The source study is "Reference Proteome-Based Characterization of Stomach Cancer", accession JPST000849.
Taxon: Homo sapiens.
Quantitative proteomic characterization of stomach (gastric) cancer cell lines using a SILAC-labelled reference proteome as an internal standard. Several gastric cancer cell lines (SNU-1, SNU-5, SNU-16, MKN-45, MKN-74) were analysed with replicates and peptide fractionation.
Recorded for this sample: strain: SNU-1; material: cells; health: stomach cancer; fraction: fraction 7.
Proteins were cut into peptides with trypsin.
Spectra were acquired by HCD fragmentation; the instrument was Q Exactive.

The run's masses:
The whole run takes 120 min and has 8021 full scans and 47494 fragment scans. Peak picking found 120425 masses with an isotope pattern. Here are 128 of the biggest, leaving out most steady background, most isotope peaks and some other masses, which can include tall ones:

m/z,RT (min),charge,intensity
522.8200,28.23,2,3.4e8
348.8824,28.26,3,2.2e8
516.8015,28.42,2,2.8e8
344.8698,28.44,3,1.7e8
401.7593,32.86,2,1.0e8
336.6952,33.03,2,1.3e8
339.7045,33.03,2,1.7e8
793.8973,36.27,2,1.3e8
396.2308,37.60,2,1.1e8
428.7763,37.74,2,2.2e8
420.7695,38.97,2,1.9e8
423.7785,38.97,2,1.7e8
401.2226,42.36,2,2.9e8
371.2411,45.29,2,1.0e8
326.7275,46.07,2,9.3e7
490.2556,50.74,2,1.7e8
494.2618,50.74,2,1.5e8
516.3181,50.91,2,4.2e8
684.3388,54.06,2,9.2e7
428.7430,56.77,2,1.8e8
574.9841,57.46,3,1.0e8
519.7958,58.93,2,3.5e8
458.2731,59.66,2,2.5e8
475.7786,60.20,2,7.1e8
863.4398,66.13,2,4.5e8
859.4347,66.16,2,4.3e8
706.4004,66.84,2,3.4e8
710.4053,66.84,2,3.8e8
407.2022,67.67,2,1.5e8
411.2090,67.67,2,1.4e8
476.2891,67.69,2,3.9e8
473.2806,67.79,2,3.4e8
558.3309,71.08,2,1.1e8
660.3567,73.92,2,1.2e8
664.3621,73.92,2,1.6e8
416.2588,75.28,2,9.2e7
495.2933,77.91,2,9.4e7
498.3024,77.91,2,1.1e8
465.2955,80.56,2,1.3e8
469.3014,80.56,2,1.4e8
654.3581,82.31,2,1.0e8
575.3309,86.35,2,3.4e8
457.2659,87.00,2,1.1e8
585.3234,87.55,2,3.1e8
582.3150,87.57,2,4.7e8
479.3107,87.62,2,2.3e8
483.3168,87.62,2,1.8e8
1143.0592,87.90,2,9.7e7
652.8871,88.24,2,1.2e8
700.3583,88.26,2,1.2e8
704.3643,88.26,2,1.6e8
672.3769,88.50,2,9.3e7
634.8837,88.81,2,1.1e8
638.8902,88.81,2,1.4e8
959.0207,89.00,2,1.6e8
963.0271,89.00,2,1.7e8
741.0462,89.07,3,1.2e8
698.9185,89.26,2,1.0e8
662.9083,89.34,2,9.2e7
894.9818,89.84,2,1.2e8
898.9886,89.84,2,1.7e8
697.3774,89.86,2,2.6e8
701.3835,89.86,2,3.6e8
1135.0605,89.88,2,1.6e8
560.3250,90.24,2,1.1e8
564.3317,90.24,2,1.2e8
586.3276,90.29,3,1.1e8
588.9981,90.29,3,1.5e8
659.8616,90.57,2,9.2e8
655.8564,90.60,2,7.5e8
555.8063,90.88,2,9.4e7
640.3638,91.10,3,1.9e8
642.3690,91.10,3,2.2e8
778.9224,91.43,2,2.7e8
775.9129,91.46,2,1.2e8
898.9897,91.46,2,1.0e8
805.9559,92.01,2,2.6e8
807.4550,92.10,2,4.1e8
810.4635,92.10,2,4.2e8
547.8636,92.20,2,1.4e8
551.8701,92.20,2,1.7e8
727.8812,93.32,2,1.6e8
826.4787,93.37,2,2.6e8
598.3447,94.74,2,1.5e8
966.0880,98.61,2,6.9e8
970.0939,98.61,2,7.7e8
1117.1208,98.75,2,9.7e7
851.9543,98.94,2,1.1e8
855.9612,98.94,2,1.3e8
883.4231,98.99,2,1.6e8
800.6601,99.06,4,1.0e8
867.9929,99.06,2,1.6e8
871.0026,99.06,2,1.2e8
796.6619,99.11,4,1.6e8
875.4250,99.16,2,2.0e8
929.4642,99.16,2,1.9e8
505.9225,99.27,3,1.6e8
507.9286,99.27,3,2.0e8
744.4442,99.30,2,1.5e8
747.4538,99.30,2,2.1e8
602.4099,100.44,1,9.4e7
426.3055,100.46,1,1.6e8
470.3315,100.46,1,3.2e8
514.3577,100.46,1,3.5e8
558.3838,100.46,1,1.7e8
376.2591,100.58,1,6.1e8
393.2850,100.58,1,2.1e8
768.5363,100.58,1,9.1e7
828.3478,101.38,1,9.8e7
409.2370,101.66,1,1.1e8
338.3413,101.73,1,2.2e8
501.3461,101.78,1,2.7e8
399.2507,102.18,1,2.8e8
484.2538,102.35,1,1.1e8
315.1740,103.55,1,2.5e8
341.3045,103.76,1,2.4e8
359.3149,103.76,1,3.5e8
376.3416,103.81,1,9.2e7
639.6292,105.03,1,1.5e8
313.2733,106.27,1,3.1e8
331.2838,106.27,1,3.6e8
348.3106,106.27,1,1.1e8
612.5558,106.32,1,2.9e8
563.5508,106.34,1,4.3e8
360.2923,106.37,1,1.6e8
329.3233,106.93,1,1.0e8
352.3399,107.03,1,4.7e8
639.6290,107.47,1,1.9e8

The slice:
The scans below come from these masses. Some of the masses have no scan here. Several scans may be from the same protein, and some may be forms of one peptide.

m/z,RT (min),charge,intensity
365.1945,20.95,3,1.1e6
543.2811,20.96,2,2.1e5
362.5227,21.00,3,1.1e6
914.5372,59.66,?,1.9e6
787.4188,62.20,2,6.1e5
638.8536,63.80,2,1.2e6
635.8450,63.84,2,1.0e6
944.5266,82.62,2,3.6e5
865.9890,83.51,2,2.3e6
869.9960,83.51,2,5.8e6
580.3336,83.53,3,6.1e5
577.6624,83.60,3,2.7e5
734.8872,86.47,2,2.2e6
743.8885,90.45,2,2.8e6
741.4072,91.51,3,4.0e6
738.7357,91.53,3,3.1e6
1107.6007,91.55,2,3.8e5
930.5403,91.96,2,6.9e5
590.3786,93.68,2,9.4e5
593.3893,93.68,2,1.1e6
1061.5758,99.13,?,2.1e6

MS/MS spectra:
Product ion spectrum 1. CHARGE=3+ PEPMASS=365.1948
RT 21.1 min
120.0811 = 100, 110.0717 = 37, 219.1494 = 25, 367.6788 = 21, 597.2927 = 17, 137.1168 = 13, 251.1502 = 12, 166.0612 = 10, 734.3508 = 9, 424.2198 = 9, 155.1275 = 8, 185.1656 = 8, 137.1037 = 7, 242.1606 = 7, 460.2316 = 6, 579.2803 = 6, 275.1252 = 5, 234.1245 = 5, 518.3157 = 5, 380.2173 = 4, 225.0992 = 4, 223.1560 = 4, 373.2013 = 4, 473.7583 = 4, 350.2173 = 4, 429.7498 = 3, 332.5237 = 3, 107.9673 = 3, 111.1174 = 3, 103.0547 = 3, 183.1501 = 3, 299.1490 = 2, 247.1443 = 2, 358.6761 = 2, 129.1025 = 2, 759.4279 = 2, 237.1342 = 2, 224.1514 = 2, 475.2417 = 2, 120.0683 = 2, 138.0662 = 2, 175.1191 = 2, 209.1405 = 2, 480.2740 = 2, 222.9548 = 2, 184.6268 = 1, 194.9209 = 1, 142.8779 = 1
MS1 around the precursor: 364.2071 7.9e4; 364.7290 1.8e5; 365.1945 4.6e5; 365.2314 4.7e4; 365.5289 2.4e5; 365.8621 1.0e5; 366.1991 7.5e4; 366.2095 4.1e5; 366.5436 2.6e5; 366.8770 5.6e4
Fragment matches: 110.07 is Imm-H; 120.08 is Imm-F; 137.12 is y1-H2O; 155.13 is y1; 219.15 is a2; 223.16 is internal IH-CO; 224.15 is y2-H2O; 225.10 is internal HS; 242.16 is y2; 247.14 is b2; 251.15 is internal IH; 275.13 is internal HH; 299.15 is y5 2+; 350.22 is internal VIH; 358.68 is y6-H2O 2+; 367.68 is y6 2+; 373.20 is y3; 424.22 is y7 2+; 460.23 is y4; 473.76 is y8 2+; 475.24 is internal IHHS; 579.28 is y5-H2O; 597.29 is y5; 734.35 is y6
Candidate sequences:
  FVIHHSMSK[Label:13C(6)15N(2)] [confident]
From: ATP-dependent DNA helicase Q1 (RECQL, P46063)

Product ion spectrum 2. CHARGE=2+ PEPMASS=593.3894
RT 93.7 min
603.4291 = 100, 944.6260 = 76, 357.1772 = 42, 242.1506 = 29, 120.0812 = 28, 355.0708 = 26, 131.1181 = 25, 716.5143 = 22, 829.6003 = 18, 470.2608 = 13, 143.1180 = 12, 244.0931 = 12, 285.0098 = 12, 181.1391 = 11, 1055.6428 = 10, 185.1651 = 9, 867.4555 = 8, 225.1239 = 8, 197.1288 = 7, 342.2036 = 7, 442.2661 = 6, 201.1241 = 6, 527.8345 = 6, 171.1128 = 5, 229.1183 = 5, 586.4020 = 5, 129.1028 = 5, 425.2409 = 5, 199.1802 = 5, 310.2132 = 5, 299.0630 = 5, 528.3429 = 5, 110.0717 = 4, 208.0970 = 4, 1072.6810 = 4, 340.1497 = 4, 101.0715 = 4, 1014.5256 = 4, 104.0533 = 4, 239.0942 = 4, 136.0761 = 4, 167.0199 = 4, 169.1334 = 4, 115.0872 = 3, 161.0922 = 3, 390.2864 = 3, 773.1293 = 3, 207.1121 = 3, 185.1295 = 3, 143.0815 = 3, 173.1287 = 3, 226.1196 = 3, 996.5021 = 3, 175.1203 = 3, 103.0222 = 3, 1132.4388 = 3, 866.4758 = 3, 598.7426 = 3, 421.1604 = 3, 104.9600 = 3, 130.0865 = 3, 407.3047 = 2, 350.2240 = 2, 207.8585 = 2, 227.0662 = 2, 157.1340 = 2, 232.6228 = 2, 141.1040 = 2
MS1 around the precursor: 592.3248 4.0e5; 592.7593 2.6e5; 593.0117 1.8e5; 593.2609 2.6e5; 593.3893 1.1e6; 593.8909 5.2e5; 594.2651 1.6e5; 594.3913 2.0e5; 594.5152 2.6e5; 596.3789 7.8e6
Fragment matches: 101.07 is Imm-Q; 169.13 is internal PV-CO; 181.14 is y1; 197.13 is internal PV; 201.12 is internal DL-CO; 225.12 is b2-NH3; 229.12 is internal DL; 242.15 is b2; 244.09 is internal QD; 310.21 is internal IPV; 340.15 is b3-NH3; 342.20 is internal DLI; 357.18 is b3; 407.30 is y3; 442.27 is a4; 470.26 is b4; 527.83 is y9-H2O 2+; 586.40 is y5-NH3; 603.43 is y5; 716.51 is y6; 829.60 is y7; 944.63 is y8; 1072.68 is y9
Candidate sequences:
  IQDLIPVLLR[Label:13C(6)] [confident]
From: Atypical kinase COQ8B, mitochondrial (COQ8B, Q96D53)

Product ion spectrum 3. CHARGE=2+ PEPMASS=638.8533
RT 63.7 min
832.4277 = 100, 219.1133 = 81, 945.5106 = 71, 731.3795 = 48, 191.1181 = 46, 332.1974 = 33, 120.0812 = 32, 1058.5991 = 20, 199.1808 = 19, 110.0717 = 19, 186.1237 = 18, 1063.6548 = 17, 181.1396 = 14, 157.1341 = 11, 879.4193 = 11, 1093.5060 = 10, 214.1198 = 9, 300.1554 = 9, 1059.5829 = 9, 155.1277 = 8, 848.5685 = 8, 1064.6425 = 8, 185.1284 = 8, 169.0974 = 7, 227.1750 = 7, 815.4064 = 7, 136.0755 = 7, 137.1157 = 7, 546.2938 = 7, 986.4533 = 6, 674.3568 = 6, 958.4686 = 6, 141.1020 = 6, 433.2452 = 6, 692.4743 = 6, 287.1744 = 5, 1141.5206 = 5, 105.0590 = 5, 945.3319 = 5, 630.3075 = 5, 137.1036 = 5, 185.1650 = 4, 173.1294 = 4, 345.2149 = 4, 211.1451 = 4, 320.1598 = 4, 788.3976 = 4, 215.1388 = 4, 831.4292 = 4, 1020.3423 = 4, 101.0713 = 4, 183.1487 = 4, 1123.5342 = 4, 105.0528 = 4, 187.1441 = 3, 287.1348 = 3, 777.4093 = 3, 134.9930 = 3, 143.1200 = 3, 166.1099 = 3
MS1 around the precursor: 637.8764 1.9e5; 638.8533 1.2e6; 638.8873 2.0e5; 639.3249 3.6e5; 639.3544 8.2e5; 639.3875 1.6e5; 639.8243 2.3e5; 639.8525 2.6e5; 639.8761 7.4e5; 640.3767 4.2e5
Fragment matches: 101.07 is Imm-Q; 120.08 is Imm-F; 136.08 is Imm-Y; 181.14 is y1; 187.14 is internal IT-CO; 191.12 is a2; 199.18 is internal II-CO; 215.14 is internal IT; 219.11 is b2; 227.18 is internal II; 287.13 is internal TGQ; 332.20 is b3; 546.29 is y4; 674.36 is y5; 731.38 is y6; 815.41 is y7-NH3; 832.43 is y7; 945.51 is y8; 1058.60 is y9
Candidate sequences:
  AFIITGQTYTR[Label:13C(6)] [confident]
From: Adenylosuccinate lyase (ADSL, P30566)

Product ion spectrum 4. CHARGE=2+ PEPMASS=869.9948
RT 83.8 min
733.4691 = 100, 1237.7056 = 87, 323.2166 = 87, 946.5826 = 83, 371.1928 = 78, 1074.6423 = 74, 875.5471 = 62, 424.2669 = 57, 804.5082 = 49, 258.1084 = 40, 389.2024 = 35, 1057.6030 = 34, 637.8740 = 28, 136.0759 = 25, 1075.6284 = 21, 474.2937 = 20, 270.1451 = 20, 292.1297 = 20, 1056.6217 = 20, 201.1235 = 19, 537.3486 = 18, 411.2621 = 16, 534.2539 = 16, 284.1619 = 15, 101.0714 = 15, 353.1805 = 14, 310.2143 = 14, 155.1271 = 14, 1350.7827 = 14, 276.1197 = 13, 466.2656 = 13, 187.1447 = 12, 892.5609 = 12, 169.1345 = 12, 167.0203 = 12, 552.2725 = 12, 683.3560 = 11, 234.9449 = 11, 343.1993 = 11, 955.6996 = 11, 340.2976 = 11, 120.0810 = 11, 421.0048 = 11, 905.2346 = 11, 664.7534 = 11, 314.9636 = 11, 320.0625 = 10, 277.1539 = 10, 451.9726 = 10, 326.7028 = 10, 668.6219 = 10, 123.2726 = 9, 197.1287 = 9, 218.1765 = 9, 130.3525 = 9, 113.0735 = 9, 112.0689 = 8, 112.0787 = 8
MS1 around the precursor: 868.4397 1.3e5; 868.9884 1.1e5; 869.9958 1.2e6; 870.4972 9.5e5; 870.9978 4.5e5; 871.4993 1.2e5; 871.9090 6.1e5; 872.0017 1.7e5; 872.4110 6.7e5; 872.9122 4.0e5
Fragment matches: 101.07 is Imm-Q; 136.08 is Imm-Y; 155.13 is y1; 169.13 is internal PV-CO; 197.13 is internal PV; 201.12 is b2; 258.11 is internal SST-H2O; 270.15 is b3-H2O; 276.12 is internal SST; 277.15 is internal LY; 292.13 is internal YQ; 310.21 is internal PVL; 323.22 is y3; 371.19 is b4-H2O; 389.20 is b4; 411.26 is internal PVLT; 424.27 is y4; 537.35 is y5; 733.47 is y7; 804.51 is y8; 875.55 is y9; 946.58 is y10; 1056.62 is y11-H2O; 1074.64 is y11; 1237.71 is y12; 1350.78 is y13
Candidate sequences:
  ISSTLYQAAAPVLTPAK[Label:13C(6)15N(2)] [confident]
From: Dolichyl-diphosphooligosaccharide--protein glycosyltransferase subunit KCP2 (KRTCAP2, Q8N6L1)

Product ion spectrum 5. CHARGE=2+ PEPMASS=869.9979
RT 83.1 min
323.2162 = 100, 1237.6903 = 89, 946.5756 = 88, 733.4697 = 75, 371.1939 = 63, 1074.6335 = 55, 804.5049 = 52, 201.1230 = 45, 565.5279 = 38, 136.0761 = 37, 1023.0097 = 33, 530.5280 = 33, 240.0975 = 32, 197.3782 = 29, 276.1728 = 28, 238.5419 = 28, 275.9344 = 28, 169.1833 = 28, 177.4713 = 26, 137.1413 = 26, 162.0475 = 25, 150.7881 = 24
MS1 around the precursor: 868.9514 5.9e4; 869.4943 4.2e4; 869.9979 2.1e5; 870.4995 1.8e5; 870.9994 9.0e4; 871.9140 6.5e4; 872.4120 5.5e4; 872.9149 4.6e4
The same precursor as scan 4. Shared peaks include that scan's b2, y3, y7, y8, y10, y11 and y12.
Fragment matches: 136.08 is Imm-Y; 201.12 is b2; 323.22 is y3; 371.19 is b4-H2O; 733.47 is y7; 804.50 is y8; 946.58 is y10; 1074.63 is y11; 1237.69 is y12
Candidate sequences:
  ISSTLYQAAAPVLTPAK[Label:13C(6)15N(2)] [fairly confident]
From: Dolichyl-diphosphooligosaccharide--protein glycosyltransferase subunit KCP2 (KRTCAP2, Q8N6L1)

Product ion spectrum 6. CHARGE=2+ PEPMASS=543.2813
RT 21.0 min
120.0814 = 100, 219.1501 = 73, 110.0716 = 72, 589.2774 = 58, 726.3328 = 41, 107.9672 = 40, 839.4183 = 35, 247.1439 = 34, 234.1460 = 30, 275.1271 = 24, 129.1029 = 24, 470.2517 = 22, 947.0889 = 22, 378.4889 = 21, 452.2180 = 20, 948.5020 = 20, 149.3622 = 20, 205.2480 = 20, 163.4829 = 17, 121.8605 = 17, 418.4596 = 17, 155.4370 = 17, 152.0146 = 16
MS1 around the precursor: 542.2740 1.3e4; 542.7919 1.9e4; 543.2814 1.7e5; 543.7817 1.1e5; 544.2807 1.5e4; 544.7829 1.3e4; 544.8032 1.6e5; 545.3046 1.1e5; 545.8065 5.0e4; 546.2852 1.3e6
Against scan 1, the neutral mass is about 8.01 Da lighter. Shared peaks include scan 1's b2. Shifted by that mass: that scan's y2 to 234.15, y4 to 452.22, y5 to 589.28, y6 to 726.33.
Fragment matches: 110.07 is Imm-H; 120.08 is Imm-F; 129.10 is y1-H2O; 219.15 is a2; 234.15 is y2; 247.14 is b2; 275.13 is internal HH; 452.22 is y4; 589.28 is y5; 726.33 is y6; 839.42 is y7
Candidate sequences:
  FVIHHSMSK [confident]
From: ATP-dependent DNA helicase Q1 (RECQL, P46063)

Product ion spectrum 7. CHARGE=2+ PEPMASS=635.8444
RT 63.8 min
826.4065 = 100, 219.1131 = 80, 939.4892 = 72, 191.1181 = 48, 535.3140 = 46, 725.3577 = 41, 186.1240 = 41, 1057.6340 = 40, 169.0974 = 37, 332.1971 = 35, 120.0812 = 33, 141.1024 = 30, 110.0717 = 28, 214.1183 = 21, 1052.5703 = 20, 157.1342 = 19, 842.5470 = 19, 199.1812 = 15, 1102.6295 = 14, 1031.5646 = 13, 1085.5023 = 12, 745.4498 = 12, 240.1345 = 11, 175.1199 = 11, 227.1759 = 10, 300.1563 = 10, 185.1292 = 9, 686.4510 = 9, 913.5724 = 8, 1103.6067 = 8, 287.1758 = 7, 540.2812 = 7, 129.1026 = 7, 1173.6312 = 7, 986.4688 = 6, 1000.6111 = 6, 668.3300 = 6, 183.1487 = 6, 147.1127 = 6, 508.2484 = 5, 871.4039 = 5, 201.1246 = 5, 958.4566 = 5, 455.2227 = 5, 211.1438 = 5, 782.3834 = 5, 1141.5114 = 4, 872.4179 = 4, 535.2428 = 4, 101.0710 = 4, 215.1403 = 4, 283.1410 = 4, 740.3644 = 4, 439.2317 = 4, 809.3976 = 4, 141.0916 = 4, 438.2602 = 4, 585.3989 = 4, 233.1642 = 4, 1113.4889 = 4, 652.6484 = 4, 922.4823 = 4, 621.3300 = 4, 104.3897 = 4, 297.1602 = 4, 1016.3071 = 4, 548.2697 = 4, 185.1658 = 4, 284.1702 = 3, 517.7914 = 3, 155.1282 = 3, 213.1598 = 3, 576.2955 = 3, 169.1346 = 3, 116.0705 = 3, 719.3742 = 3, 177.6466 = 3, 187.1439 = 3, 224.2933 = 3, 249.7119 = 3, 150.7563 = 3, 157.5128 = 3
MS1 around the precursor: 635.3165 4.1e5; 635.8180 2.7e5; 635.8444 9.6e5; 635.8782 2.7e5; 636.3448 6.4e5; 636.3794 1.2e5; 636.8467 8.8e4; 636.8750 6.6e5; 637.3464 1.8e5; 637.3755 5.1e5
Compared with scan 3, this peptide measures about 6.02 Da lighter. Shared peaks include scan 3's b2 and b3. Moved by the same mass: that scan's y1 to 175.12, y4 to 540.28, y5 to 668.33, y6 to 725.36, y7 to 826.41.
Fragment matches: 101.07 is Imm-Q; 120.08 is Imm-F; 175.12 is y1; 187.14 is internal IT-CO; 191.12 is a2; 199.18 is internal II-CO; 215.14 is internal IT; 219.11 is b2; 227.18 is internal II; 332.20 is b3; 439.23 is y3; 517.79 is y9-H2O 2+; 540.28 is y4; 668.33 is y5; 725.36 is y6; 826.41 is y7; 939.49 is y8; 1052.57 is y9
Candidate sequences:
  AFIITGQTYTR [confident]
From: Adenylosuccinate lyase (ADSL, P30566)

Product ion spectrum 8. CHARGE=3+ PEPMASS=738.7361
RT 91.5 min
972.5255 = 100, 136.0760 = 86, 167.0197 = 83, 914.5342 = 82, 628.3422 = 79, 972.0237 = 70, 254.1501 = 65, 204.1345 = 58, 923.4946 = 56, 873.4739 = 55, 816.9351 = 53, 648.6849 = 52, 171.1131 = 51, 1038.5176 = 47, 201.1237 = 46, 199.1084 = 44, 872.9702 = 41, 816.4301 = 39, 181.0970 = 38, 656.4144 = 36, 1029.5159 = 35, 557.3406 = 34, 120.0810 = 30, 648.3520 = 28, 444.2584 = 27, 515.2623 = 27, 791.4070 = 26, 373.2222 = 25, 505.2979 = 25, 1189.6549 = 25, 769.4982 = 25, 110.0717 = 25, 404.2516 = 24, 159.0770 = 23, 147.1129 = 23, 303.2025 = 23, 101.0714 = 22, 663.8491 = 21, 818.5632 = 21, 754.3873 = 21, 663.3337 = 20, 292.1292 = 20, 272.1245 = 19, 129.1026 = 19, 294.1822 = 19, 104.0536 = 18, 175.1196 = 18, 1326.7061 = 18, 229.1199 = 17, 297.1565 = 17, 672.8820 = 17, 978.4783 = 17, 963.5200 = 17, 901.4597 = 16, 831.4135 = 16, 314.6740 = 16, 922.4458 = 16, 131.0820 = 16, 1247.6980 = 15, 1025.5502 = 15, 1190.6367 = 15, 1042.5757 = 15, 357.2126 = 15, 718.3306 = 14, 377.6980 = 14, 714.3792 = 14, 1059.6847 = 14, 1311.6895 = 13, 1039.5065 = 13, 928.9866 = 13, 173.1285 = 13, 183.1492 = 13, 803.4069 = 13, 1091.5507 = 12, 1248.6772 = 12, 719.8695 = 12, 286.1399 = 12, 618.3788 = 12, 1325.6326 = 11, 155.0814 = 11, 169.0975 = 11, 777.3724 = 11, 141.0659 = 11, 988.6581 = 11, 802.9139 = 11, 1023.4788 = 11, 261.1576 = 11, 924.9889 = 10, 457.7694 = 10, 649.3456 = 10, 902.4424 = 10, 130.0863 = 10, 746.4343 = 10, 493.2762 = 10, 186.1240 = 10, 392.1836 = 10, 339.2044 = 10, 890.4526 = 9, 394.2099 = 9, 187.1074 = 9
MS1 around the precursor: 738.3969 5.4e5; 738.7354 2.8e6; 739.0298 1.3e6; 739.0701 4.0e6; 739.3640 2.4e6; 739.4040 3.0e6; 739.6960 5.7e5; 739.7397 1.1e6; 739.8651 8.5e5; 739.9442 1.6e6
Fragment matches: 101.07 is Imm-Q; 110.07 is Imm-H; 120.08 is Imm-F; 129.10 is y1-H2O; 130.09 is y1-NH3; 131.08 is a2; 141.07 is b2-H2O; 147.11 is y1; 159.08 is b2; 186.12 is y2-H2O; 187.11 is y2-NH3; 204.13 is y2; 254.15 is b3-H2O; 297.16 is internal QPA; 303.20 is y3; 404.25 is y4; 457.77 is y9 2+; 505.30 is y5; 618.38 is y6; 648.35 is y18 3+; 648.68 is y18 3+ 13C; 663.85 is y12 2+; 714.38 is y13 2+; 746.43 is y7; 816.43 is y15 2+; 816.94 is y15 2+ 13C; 872.97 is y16 2+; 873.47 is y16 2+ 13C; 914.53 is y9; 923.49 is y17 2+; 963.52 is y18-NH3 2+; 972.02 is y18 2+; 972.53 is y18 2+ 13C; 1025.55 is b10; 1042.58 is y10; 1189.65 is y11; 1326.71 is y12
Candidate sequences:
  ASLPTLGFTHFQPAQLTTVGK [confident]
From: Adenylosuccinate lyase (ADSL, P30566)

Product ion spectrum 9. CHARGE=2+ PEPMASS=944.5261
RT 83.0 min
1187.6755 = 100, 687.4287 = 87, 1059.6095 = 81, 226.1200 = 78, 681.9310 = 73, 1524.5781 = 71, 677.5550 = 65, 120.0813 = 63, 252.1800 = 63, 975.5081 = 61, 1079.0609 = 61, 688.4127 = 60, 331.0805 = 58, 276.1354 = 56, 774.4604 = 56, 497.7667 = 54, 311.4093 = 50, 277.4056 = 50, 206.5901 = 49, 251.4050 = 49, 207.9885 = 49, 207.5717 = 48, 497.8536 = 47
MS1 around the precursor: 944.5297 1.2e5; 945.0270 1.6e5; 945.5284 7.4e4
Fragment matches: 120.08 is Imm-F; 252.18 is y2; 276.14 is b2; 687.43 is y6; 774.46 is y7; 1187.68 is y11
Candidate sequences:
  FQSPQIQATISPPLQPK[Label:13C(6)15N(2)] [fairly confident]
From: ATP-dependent RNA helicase DHX29 (DHX29, Q7Z478)

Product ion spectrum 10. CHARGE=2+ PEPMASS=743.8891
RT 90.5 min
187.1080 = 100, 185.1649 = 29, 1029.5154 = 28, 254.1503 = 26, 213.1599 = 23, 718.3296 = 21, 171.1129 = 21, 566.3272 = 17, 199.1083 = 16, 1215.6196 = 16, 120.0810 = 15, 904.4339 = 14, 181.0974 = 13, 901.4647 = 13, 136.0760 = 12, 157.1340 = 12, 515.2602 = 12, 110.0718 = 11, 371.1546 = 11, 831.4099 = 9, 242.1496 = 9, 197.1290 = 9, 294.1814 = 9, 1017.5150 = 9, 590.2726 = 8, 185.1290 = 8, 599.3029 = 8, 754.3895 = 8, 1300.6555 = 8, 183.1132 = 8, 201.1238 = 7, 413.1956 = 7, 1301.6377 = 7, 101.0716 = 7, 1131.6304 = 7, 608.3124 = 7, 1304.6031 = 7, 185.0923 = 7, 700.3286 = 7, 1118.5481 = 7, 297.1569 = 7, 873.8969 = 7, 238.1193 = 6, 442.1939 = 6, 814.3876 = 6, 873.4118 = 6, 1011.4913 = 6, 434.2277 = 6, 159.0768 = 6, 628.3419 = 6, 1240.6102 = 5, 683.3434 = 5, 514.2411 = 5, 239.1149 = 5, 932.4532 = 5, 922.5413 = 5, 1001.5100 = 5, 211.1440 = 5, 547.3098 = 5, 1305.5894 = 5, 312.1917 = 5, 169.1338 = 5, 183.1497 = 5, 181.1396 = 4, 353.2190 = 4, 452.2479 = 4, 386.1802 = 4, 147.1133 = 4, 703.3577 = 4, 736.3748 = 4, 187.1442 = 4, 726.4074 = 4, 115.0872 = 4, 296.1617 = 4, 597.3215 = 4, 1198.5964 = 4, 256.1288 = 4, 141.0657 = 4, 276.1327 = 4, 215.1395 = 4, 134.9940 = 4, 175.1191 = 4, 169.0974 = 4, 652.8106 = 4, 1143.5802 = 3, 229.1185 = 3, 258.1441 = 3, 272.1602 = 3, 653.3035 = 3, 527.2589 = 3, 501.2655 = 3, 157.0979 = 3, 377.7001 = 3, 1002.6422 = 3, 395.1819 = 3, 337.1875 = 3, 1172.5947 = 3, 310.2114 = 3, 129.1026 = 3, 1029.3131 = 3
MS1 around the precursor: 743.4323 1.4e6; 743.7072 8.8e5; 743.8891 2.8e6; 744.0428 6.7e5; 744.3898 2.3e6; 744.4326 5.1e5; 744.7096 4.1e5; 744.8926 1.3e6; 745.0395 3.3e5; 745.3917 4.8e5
Compared with scan 8, the neutral mass is about 727.42 Da lighter. Shared peaks include scan 8's b2. Moved by the same mass, divided by the ion's charge: that scan's y9 to 187.11 (y2 here), y18 2+ to 608.31 (y11 2+ here).
Fragment matches: 101.07 is Imm-Q; 110.07 is Imm-H; 120.08 is Imm-F; 141.07 is b2-H2O; 159.08 is b2; 169.10 is y2-H2O; 187.11 is y2; 254.15 is b3-H2O; 272.16 is b3; 294.18 is internal LPT-H2O; 297.16 is y3-H2O; 312.19 is internal LPT; 386.18 is internal FTH; 413.20 is internal HFQ; 452.25 is b5-H2O; 514.24 is internal THFQ; 599.30 is y5; 608.31 is y11 2+; 904.43 is y8; 1017.52 is y9; 1118.55 is y10; 1172.59 is b11; 1198.60 is y11-NH3; 1215.62 is y11; 1300.66 is b12
Candidate sequences:
  ASLPTLGFTHFQPA [confident]
From: Adenylosuccinate lyase (ADSL, P30566)

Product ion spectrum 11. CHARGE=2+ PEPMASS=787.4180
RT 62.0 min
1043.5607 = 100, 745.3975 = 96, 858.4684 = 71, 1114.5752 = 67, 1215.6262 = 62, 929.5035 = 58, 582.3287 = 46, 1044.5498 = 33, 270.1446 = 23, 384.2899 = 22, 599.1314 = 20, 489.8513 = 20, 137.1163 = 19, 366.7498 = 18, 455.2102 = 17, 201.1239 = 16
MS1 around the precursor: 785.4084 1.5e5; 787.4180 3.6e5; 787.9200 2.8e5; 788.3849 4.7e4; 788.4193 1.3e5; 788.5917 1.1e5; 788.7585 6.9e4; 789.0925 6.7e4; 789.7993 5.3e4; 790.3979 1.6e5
Fragment matches: 201.12 is b2; 270.14 is b3-H2O; 582.33 is y5; 745.40 is y6; 858.47 is y7; 929.50 is y8; 1043.56 is y9; 1114.58 is y10; 1215.63 is y11
Candidate sequences:
  LSSATANALYSSNLR[Label:13C(6)] [confident]
From: Protein FAM83H (FAM83H, Q6ZRV2)

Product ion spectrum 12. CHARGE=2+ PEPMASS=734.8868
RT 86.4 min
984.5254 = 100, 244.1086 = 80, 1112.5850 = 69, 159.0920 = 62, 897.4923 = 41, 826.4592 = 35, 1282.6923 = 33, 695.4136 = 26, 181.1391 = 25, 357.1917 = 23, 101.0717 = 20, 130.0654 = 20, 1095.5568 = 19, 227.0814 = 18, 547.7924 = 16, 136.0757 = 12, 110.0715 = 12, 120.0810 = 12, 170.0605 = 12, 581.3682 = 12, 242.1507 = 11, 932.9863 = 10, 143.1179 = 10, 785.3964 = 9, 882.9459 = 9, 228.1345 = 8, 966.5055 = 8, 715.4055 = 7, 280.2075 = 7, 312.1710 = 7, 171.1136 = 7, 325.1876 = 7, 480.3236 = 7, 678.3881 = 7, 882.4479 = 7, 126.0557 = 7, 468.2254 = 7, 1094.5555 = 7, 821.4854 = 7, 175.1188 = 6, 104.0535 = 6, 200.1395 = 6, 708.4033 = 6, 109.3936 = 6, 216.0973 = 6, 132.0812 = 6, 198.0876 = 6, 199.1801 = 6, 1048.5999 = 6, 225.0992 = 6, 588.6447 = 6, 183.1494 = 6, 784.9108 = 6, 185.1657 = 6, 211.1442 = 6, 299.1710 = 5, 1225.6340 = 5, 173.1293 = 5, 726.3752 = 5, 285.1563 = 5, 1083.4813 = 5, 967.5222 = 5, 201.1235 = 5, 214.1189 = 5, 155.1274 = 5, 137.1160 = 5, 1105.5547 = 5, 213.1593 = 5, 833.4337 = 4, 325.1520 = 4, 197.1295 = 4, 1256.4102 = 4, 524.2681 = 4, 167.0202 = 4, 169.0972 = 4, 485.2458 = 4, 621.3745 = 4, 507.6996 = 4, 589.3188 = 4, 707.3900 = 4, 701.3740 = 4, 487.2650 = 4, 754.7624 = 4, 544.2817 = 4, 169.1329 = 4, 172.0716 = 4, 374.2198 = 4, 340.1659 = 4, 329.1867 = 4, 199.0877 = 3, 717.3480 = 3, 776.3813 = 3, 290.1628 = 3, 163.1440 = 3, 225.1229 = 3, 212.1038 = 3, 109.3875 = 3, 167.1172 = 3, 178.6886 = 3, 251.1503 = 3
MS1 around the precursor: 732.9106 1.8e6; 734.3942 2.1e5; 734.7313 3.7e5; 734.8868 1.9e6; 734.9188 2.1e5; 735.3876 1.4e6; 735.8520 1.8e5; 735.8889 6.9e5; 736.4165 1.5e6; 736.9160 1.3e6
Fragment matches: 101.07 is Imm-Q; 104.05 is Imm-M; 143.12 is internal GI-CO; 159.09 is Imm-W; 171.11 is internal GI; 173.13 is internal SI-CO; 181.14 is y1; 185.17 is internal IV-CO; 198.09 is internal QS-H2O; 201.12 is internal SI; 213.16 is internal IV; 216.10 is internal QS; 242.15 is internal IQ; 244.11 is b2; 280.21 is y2; 299.17 is internal GIQ; 357.19 is b3; 468.23 is b4-NH3; 480.32 is y4; 485.25 is b4; 547.79 is y10-H2O 2+; 581.37 is y5; 678.39 is y6-NH3; 695.41 is y6; 726.38 is prec-NH3 2+; 826.46 is y7; 897.49 is y8; 966.51 is y9-H2O; 984.53 is y9; 1095.56 is y10-NH3; 1112.59 is y10; 1282.69 is y12
Candidate sequences:
  WGIQSAMNTSIVR[Label:13C(6)] [confident]
From: DnaJ homolog subfamily C member 11 (DNAJC11, Q9NVH1)

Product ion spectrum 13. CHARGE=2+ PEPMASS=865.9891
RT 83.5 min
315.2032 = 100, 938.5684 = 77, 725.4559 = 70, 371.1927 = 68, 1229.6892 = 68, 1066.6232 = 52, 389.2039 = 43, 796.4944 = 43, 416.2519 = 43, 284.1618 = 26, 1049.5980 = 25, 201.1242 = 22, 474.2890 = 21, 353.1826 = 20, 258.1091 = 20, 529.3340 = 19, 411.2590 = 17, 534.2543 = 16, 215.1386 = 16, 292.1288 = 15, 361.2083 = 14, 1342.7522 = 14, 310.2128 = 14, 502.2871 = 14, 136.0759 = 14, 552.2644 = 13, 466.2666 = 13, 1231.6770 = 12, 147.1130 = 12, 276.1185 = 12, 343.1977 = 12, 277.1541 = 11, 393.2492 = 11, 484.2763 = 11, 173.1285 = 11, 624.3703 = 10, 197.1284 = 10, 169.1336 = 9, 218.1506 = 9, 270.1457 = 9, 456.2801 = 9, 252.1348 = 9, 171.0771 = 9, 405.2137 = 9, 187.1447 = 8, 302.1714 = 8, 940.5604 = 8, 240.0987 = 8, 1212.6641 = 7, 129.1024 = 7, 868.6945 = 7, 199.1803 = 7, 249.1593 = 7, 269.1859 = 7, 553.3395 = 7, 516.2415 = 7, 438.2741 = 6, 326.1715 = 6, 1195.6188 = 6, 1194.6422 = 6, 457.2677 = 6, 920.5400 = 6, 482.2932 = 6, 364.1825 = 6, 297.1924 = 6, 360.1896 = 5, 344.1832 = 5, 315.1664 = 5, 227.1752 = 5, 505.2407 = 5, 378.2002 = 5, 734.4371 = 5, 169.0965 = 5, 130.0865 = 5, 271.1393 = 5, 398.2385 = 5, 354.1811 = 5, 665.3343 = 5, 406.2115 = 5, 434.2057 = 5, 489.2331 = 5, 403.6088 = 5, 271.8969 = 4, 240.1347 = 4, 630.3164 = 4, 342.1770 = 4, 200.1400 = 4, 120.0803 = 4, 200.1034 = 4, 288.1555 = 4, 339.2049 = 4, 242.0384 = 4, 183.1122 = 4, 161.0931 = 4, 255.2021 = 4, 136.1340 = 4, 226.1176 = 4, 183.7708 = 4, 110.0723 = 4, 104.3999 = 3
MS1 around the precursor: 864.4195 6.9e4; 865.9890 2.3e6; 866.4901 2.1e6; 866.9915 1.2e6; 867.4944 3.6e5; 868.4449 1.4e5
Relative to scan 4, the neutral mass is about 8.01 Da lighter. The peaks in common include scan 4's b2 and b4. Moved by the same mass: that scan's y1 to 147.11, y3 to 315.20, y4 to 416.25, y5 to 529.33, y7 to 725.46.
Fragment matches: 129.10 is y1-H2O; 130.09 is y1-NH3; 136.08 is Imm-Y; 147.11 is y1; 169.10 is internal AP; 169.13 is internal PV-CO; 173.13 is a2; 183.11 is b2-H2O; 187.14 is internal TL-CO; 197.13 is internal PV; 200.10 is internal QA; 200.14 is y2-H2O; 201.12 is b2; 215.14 is internal TL; 218.15 is y2; 240.13 is internal AAP; 249.16 is internal LY-CO; 258.11 is internal SST-H2O; 270.15 is b3-H2O; 271.14 is internal QAA; 276.12 is internal SST; 277.15 is internal LY; 284.16 is internal STL-H2O; 288.16 is b3; 292.13 is internal YQ; 297.19 is y3-H2O; 302.17 is internal STL; 310.21 is internal PVL; 315.20 is y3; 339.20 is internal AAPV; 342.18 is internal QAAA; 360.19 is internal TLY-H2O; 361.21 is a4; 371.19 is b4-H2O; 378.20 is internal TLY; 389.20 is b4; 398.24 is y4-H2O; 405.21 is internal LYQ; 411.26 is internal PVLT; 416.25 is y4; 434.21 is internal YQAA; 474.29 is a5; 484.28 is b5-H2O; 502.29 is b5; 529.33 is y5; 725.46 is y7; 796.49 is y8; 938.57 is y10; 1049.60 is y11-NH3; 1066.62 is y11; 1212.66 is y12-NH3; 1229.69 is y12
Candidate sequences:
  ISSTLYQAAAPVLTPAK [confident]
From: Dolichyl-diphosphooligosaccharide--protein glycosyltransferase subunit KCP2 (KRTCAP2, Q8N6L1)

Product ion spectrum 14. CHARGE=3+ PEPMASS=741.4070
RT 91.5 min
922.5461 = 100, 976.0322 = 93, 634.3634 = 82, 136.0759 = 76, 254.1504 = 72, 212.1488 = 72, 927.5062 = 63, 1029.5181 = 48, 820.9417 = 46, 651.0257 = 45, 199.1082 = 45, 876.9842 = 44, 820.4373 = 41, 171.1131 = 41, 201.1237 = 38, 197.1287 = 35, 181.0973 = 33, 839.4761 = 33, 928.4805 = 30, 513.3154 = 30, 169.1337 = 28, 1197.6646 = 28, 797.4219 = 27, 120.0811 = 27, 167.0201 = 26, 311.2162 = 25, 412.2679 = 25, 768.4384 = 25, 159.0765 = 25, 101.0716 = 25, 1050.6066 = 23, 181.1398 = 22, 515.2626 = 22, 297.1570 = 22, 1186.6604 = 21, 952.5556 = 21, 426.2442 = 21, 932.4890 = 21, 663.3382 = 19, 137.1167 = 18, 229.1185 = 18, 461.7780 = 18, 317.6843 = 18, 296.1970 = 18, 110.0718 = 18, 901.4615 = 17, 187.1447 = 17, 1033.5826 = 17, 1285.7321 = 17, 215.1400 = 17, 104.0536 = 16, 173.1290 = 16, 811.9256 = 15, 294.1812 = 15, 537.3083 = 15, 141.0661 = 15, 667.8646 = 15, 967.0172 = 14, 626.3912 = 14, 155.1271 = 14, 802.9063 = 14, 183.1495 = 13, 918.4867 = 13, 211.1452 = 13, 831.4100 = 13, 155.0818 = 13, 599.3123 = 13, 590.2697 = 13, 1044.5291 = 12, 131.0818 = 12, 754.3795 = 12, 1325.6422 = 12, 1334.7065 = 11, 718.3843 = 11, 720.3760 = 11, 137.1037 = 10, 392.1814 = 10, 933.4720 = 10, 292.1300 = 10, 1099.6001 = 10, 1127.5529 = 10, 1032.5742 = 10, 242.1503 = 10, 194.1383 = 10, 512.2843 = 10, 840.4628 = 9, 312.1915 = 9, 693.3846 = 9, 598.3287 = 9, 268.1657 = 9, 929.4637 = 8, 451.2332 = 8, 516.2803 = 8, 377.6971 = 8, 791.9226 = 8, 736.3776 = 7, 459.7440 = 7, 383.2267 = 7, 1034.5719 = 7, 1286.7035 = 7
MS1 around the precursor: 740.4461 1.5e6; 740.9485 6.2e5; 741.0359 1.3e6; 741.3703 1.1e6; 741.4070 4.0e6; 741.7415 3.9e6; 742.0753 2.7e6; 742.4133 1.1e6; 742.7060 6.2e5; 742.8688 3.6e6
Against scan 8, the neutral mass is about 8.01 Da heavier. Shared peaks include scan 8's b2. Shifted by that mass: scan 8's y1 to 155.13, y2 to 212.15, y3 to 311.22, y4 to 412.27, y5 to 513.32.
Fragment matches: 101.07 is Imm-Q; 110.07 is Imm-H; 120.08 is Imm-F; 131.08 is a2; 137.12 is y1-H2O; 141.07 is b2-H2O; 155.13 is y1; 159.08 is b2; 194.14 is y2-H2O; 212.15 is y2; 254.15 is b3-H2O; 294.18 is internal LPT-H2O; 297.16 is internal QPA; 311.22 is y3; 312.19 is internal LPT; 412.27 is y4; 461.78 is y9 2+; 513.32 is y5; 516.28 is internal PTLGF; 626.39 is y6; 651.03 is y18 3+; 667.86 is y12 2+; 718.38 is y13 2+; 791.92 is y14 2+; 811.93 is y15-NH3 2+; 820.44 is y15 2+; 820.94 is y15 2+ 13C; 876.98 is y16 2+; 918.49 is y17-H2O 2+; 922.55 is y9; 927.51 is y17 2+; 967.02 is y18-H2O 2+; 976.03 is y18 2+; 1032.57 is y19 2+; 1033.58 is y10-NH3; 1050.61 is y10; 1197.66 is y11; 1334.71 is y12
Candidate sequences:
  ASLPTLGFTHFQPAQLTTVGK[Label:13C(6)15N(2)] [confident]
From: Adenylosuccinate lyase (ADSL, P30566)

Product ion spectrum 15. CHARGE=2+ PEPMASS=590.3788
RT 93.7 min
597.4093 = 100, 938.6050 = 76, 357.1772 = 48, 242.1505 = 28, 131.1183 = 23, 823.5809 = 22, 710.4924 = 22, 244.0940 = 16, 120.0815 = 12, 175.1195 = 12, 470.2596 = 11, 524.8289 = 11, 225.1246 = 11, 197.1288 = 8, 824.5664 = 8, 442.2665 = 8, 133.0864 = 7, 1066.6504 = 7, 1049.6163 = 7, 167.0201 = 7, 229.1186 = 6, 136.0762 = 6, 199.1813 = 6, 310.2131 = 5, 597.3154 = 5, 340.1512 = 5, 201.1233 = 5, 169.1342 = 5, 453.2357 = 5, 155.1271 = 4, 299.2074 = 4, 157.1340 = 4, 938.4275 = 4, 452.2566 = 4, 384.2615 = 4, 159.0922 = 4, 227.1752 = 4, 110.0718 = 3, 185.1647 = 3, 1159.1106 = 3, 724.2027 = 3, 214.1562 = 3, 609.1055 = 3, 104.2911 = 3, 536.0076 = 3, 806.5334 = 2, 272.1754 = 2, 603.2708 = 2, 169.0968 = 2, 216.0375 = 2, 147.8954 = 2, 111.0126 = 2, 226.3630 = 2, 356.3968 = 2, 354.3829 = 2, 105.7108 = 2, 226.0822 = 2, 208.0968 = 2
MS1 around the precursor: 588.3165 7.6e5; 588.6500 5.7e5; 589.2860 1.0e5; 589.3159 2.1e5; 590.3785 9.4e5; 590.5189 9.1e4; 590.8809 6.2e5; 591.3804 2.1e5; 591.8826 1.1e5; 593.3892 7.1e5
Compared with scan 2, the neutral mass is about 6.02 Da lighter. The peaks in common include scan 2's b2, b3 and b4. Shifted by that mass: scan 2's y1 to 175.12, y5 to 597.41, y6 to 710.49, y7 to 823.58, y8 to 938.61.
Fragment matches: 169.13 is internal PV-CO; 175.12 is y1; 197.13 is internal PV; 199.18 is internal LI-CO; 201.12 is internal DL-CO; 214.16 is a2; 225.12 is b2-NH3; 227.18 is internal LI; 229.12 is internal DL; 242.15 is b2; 244.09 is internal QD; 299.21 is y5 2+; 310.21 is internal IPV; 340.15 is b3-NH3; 357.18 is b3; 384.26 is y3-NH3; 442.27 is a4; 452.26 is b4-H2O; 453.24 is b4-NH3; 470.26 is b4; 524.83 is y9-H2O 2+; 597.41 is y5; 710.49 is y6; 823.58 is y7; 938.61 is y8
Candidate sequences:
  IQDLIPVLLR [confident]
From: Atypical kinase COQ8B, mitochondrial (COQ8B, Q96D53)

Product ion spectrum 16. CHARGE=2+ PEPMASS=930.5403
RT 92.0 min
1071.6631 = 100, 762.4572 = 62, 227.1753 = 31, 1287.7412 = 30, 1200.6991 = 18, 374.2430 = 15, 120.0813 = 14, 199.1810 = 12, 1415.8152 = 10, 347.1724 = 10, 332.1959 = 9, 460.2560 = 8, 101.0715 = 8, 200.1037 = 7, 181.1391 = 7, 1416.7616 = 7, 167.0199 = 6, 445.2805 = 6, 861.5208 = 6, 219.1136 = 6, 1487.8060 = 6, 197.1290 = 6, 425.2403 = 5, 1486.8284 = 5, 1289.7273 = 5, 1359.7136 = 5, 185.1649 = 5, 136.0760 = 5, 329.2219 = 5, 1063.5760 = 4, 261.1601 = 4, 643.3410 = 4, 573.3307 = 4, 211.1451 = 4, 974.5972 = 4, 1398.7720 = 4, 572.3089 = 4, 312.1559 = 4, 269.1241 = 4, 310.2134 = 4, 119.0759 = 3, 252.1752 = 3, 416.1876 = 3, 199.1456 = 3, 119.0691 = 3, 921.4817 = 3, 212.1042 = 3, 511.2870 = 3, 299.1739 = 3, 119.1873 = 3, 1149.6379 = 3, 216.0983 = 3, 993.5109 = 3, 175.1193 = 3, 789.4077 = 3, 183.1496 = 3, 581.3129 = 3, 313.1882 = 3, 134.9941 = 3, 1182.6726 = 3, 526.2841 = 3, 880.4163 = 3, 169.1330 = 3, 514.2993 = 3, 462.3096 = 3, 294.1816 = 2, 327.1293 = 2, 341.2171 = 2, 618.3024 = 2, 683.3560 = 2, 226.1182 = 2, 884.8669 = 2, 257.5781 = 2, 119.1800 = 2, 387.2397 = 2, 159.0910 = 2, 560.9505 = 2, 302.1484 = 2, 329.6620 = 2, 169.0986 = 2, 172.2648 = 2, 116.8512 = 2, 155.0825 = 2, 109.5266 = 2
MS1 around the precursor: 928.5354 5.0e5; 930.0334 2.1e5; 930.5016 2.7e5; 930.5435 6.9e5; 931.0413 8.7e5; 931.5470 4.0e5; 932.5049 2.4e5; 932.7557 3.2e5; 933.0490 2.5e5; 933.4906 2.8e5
Fragment matches: 101.07 is Imm-Q; 120.08 is Imm-F; 169.13 is internal VP-CO; 181.14 is y1; 183.15 is internal PL-CO; 197.13 is internal VP; 199.18 is a2; 200.10 is internal AQ; 211.15 is internal PL; 216.10 is internal QS; 219.11 is internal FA; 227.18 is b2; 252.18 is y2; 261.16 is internal LF; 310.21 is internal PLV; 332.20 is internal LFA; 347.17 is internal FAQ; 374.24 is b3; 445.28 is b4; 460.26 is internal LFAQ; 511.29 is internal PSAAAL; 573.33 is b5; 643.34 is b6-NH3; 762.46 is y8; 789.41 is b7; 861.52 is y9; 974.60 is y10; 1071.66 is y11; 1182.67 is y12-H2O; 1200.70 is y12; 1287.74 is y13; 1398.77 is y14-NH3; 1486.83 is y15
Candidate sequences:
  ILFAQSEPLVPSAAALAR[Label:13C(6)] [confident]
From: Protein FAM83H (FAM83H, Q6ZRV2)

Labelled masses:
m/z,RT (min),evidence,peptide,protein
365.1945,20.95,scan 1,FVIHHSMSK[Label:13C(6)15N(2)],RECQL
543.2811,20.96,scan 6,FVIHHSMSK,RECQL
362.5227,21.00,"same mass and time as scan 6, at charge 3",FVIHHSMSK,RECQL
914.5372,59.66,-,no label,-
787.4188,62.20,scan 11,LSSATANALYSSNLR[Label:13C(6)],FAM83H
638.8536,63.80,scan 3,AFIITGQTYTR[Label:13C(6)],ADSL
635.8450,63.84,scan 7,AFIITGQTYTR,ADSL
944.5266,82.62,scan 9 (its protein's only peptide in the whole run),FQSPQIQATISPPLQPK[Label:13C(6)15N(2)],DHX29 (rests on one peptide)
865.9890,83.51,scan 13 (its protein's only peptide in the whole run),ISSTLYQAAAPVLTPAK,KRTCAP2 (rests on one peptide)
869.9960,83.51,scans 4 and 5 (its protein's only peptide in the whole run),ISSTLYQAAAPVLTPAK[Label:13C(6)15N(2)],KRTCAP2 (rests on one peptide)
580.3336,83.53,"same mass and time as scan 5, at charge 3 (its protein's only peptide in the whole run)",ISSTLYQAAAPVLTPAK[Label:13C(6)15N(2)],KRTCAP2 (rests on one peptide)
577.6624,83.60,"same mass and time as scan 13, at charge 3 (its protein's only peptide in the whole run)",ISSTLYQAAAPVLTPAK,KRTCAP2 (rests on one peptide)
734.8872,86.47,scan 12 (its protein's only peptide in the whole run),WGIQSAMNTSIVR[Label:13C(6)],DNAJC11 (rests on one peptide)
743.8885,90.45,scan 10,ASLPTLGFTHFQPA,ADSL
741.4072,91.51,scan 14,ASLPTLGFTHFQPAQLTTVGK[Label:13C(6)15N(2)],ADSL
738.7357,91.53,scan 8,ASLPTLGFTHFQPAQLTTVGK,ADSL
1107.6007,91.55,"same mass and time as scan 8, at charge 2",ASLPTLGFTHFQPAQLTTVGK,ADSL
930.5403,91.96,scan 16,ILFAQSEPLVPSAAALAR[Label:13C(6)],FAM83H
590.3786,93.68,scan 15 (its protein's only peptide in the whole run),IQDLIPVLLR,COQ8B (rests on one peptide)
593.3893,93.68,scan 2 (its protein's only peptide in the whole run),IQDLIPVLLR[Label:13C(6)],COQ8B (rests on one peptide)
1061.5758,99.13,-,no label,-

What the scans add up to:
- Scans 3, 7, 8, 10 and 14: 3 peptides of Adenylosuccinate lyase (ADSL, P30566). These scans cover residues 150-170 and 235-245 of its 484 residues.
- Scans 11 and 16: 2 peptides of Protein FAM83H (FAM83H, Q6ZRV2). These scans cover residues 276-293 and 1023-1037 of its 1179 residues.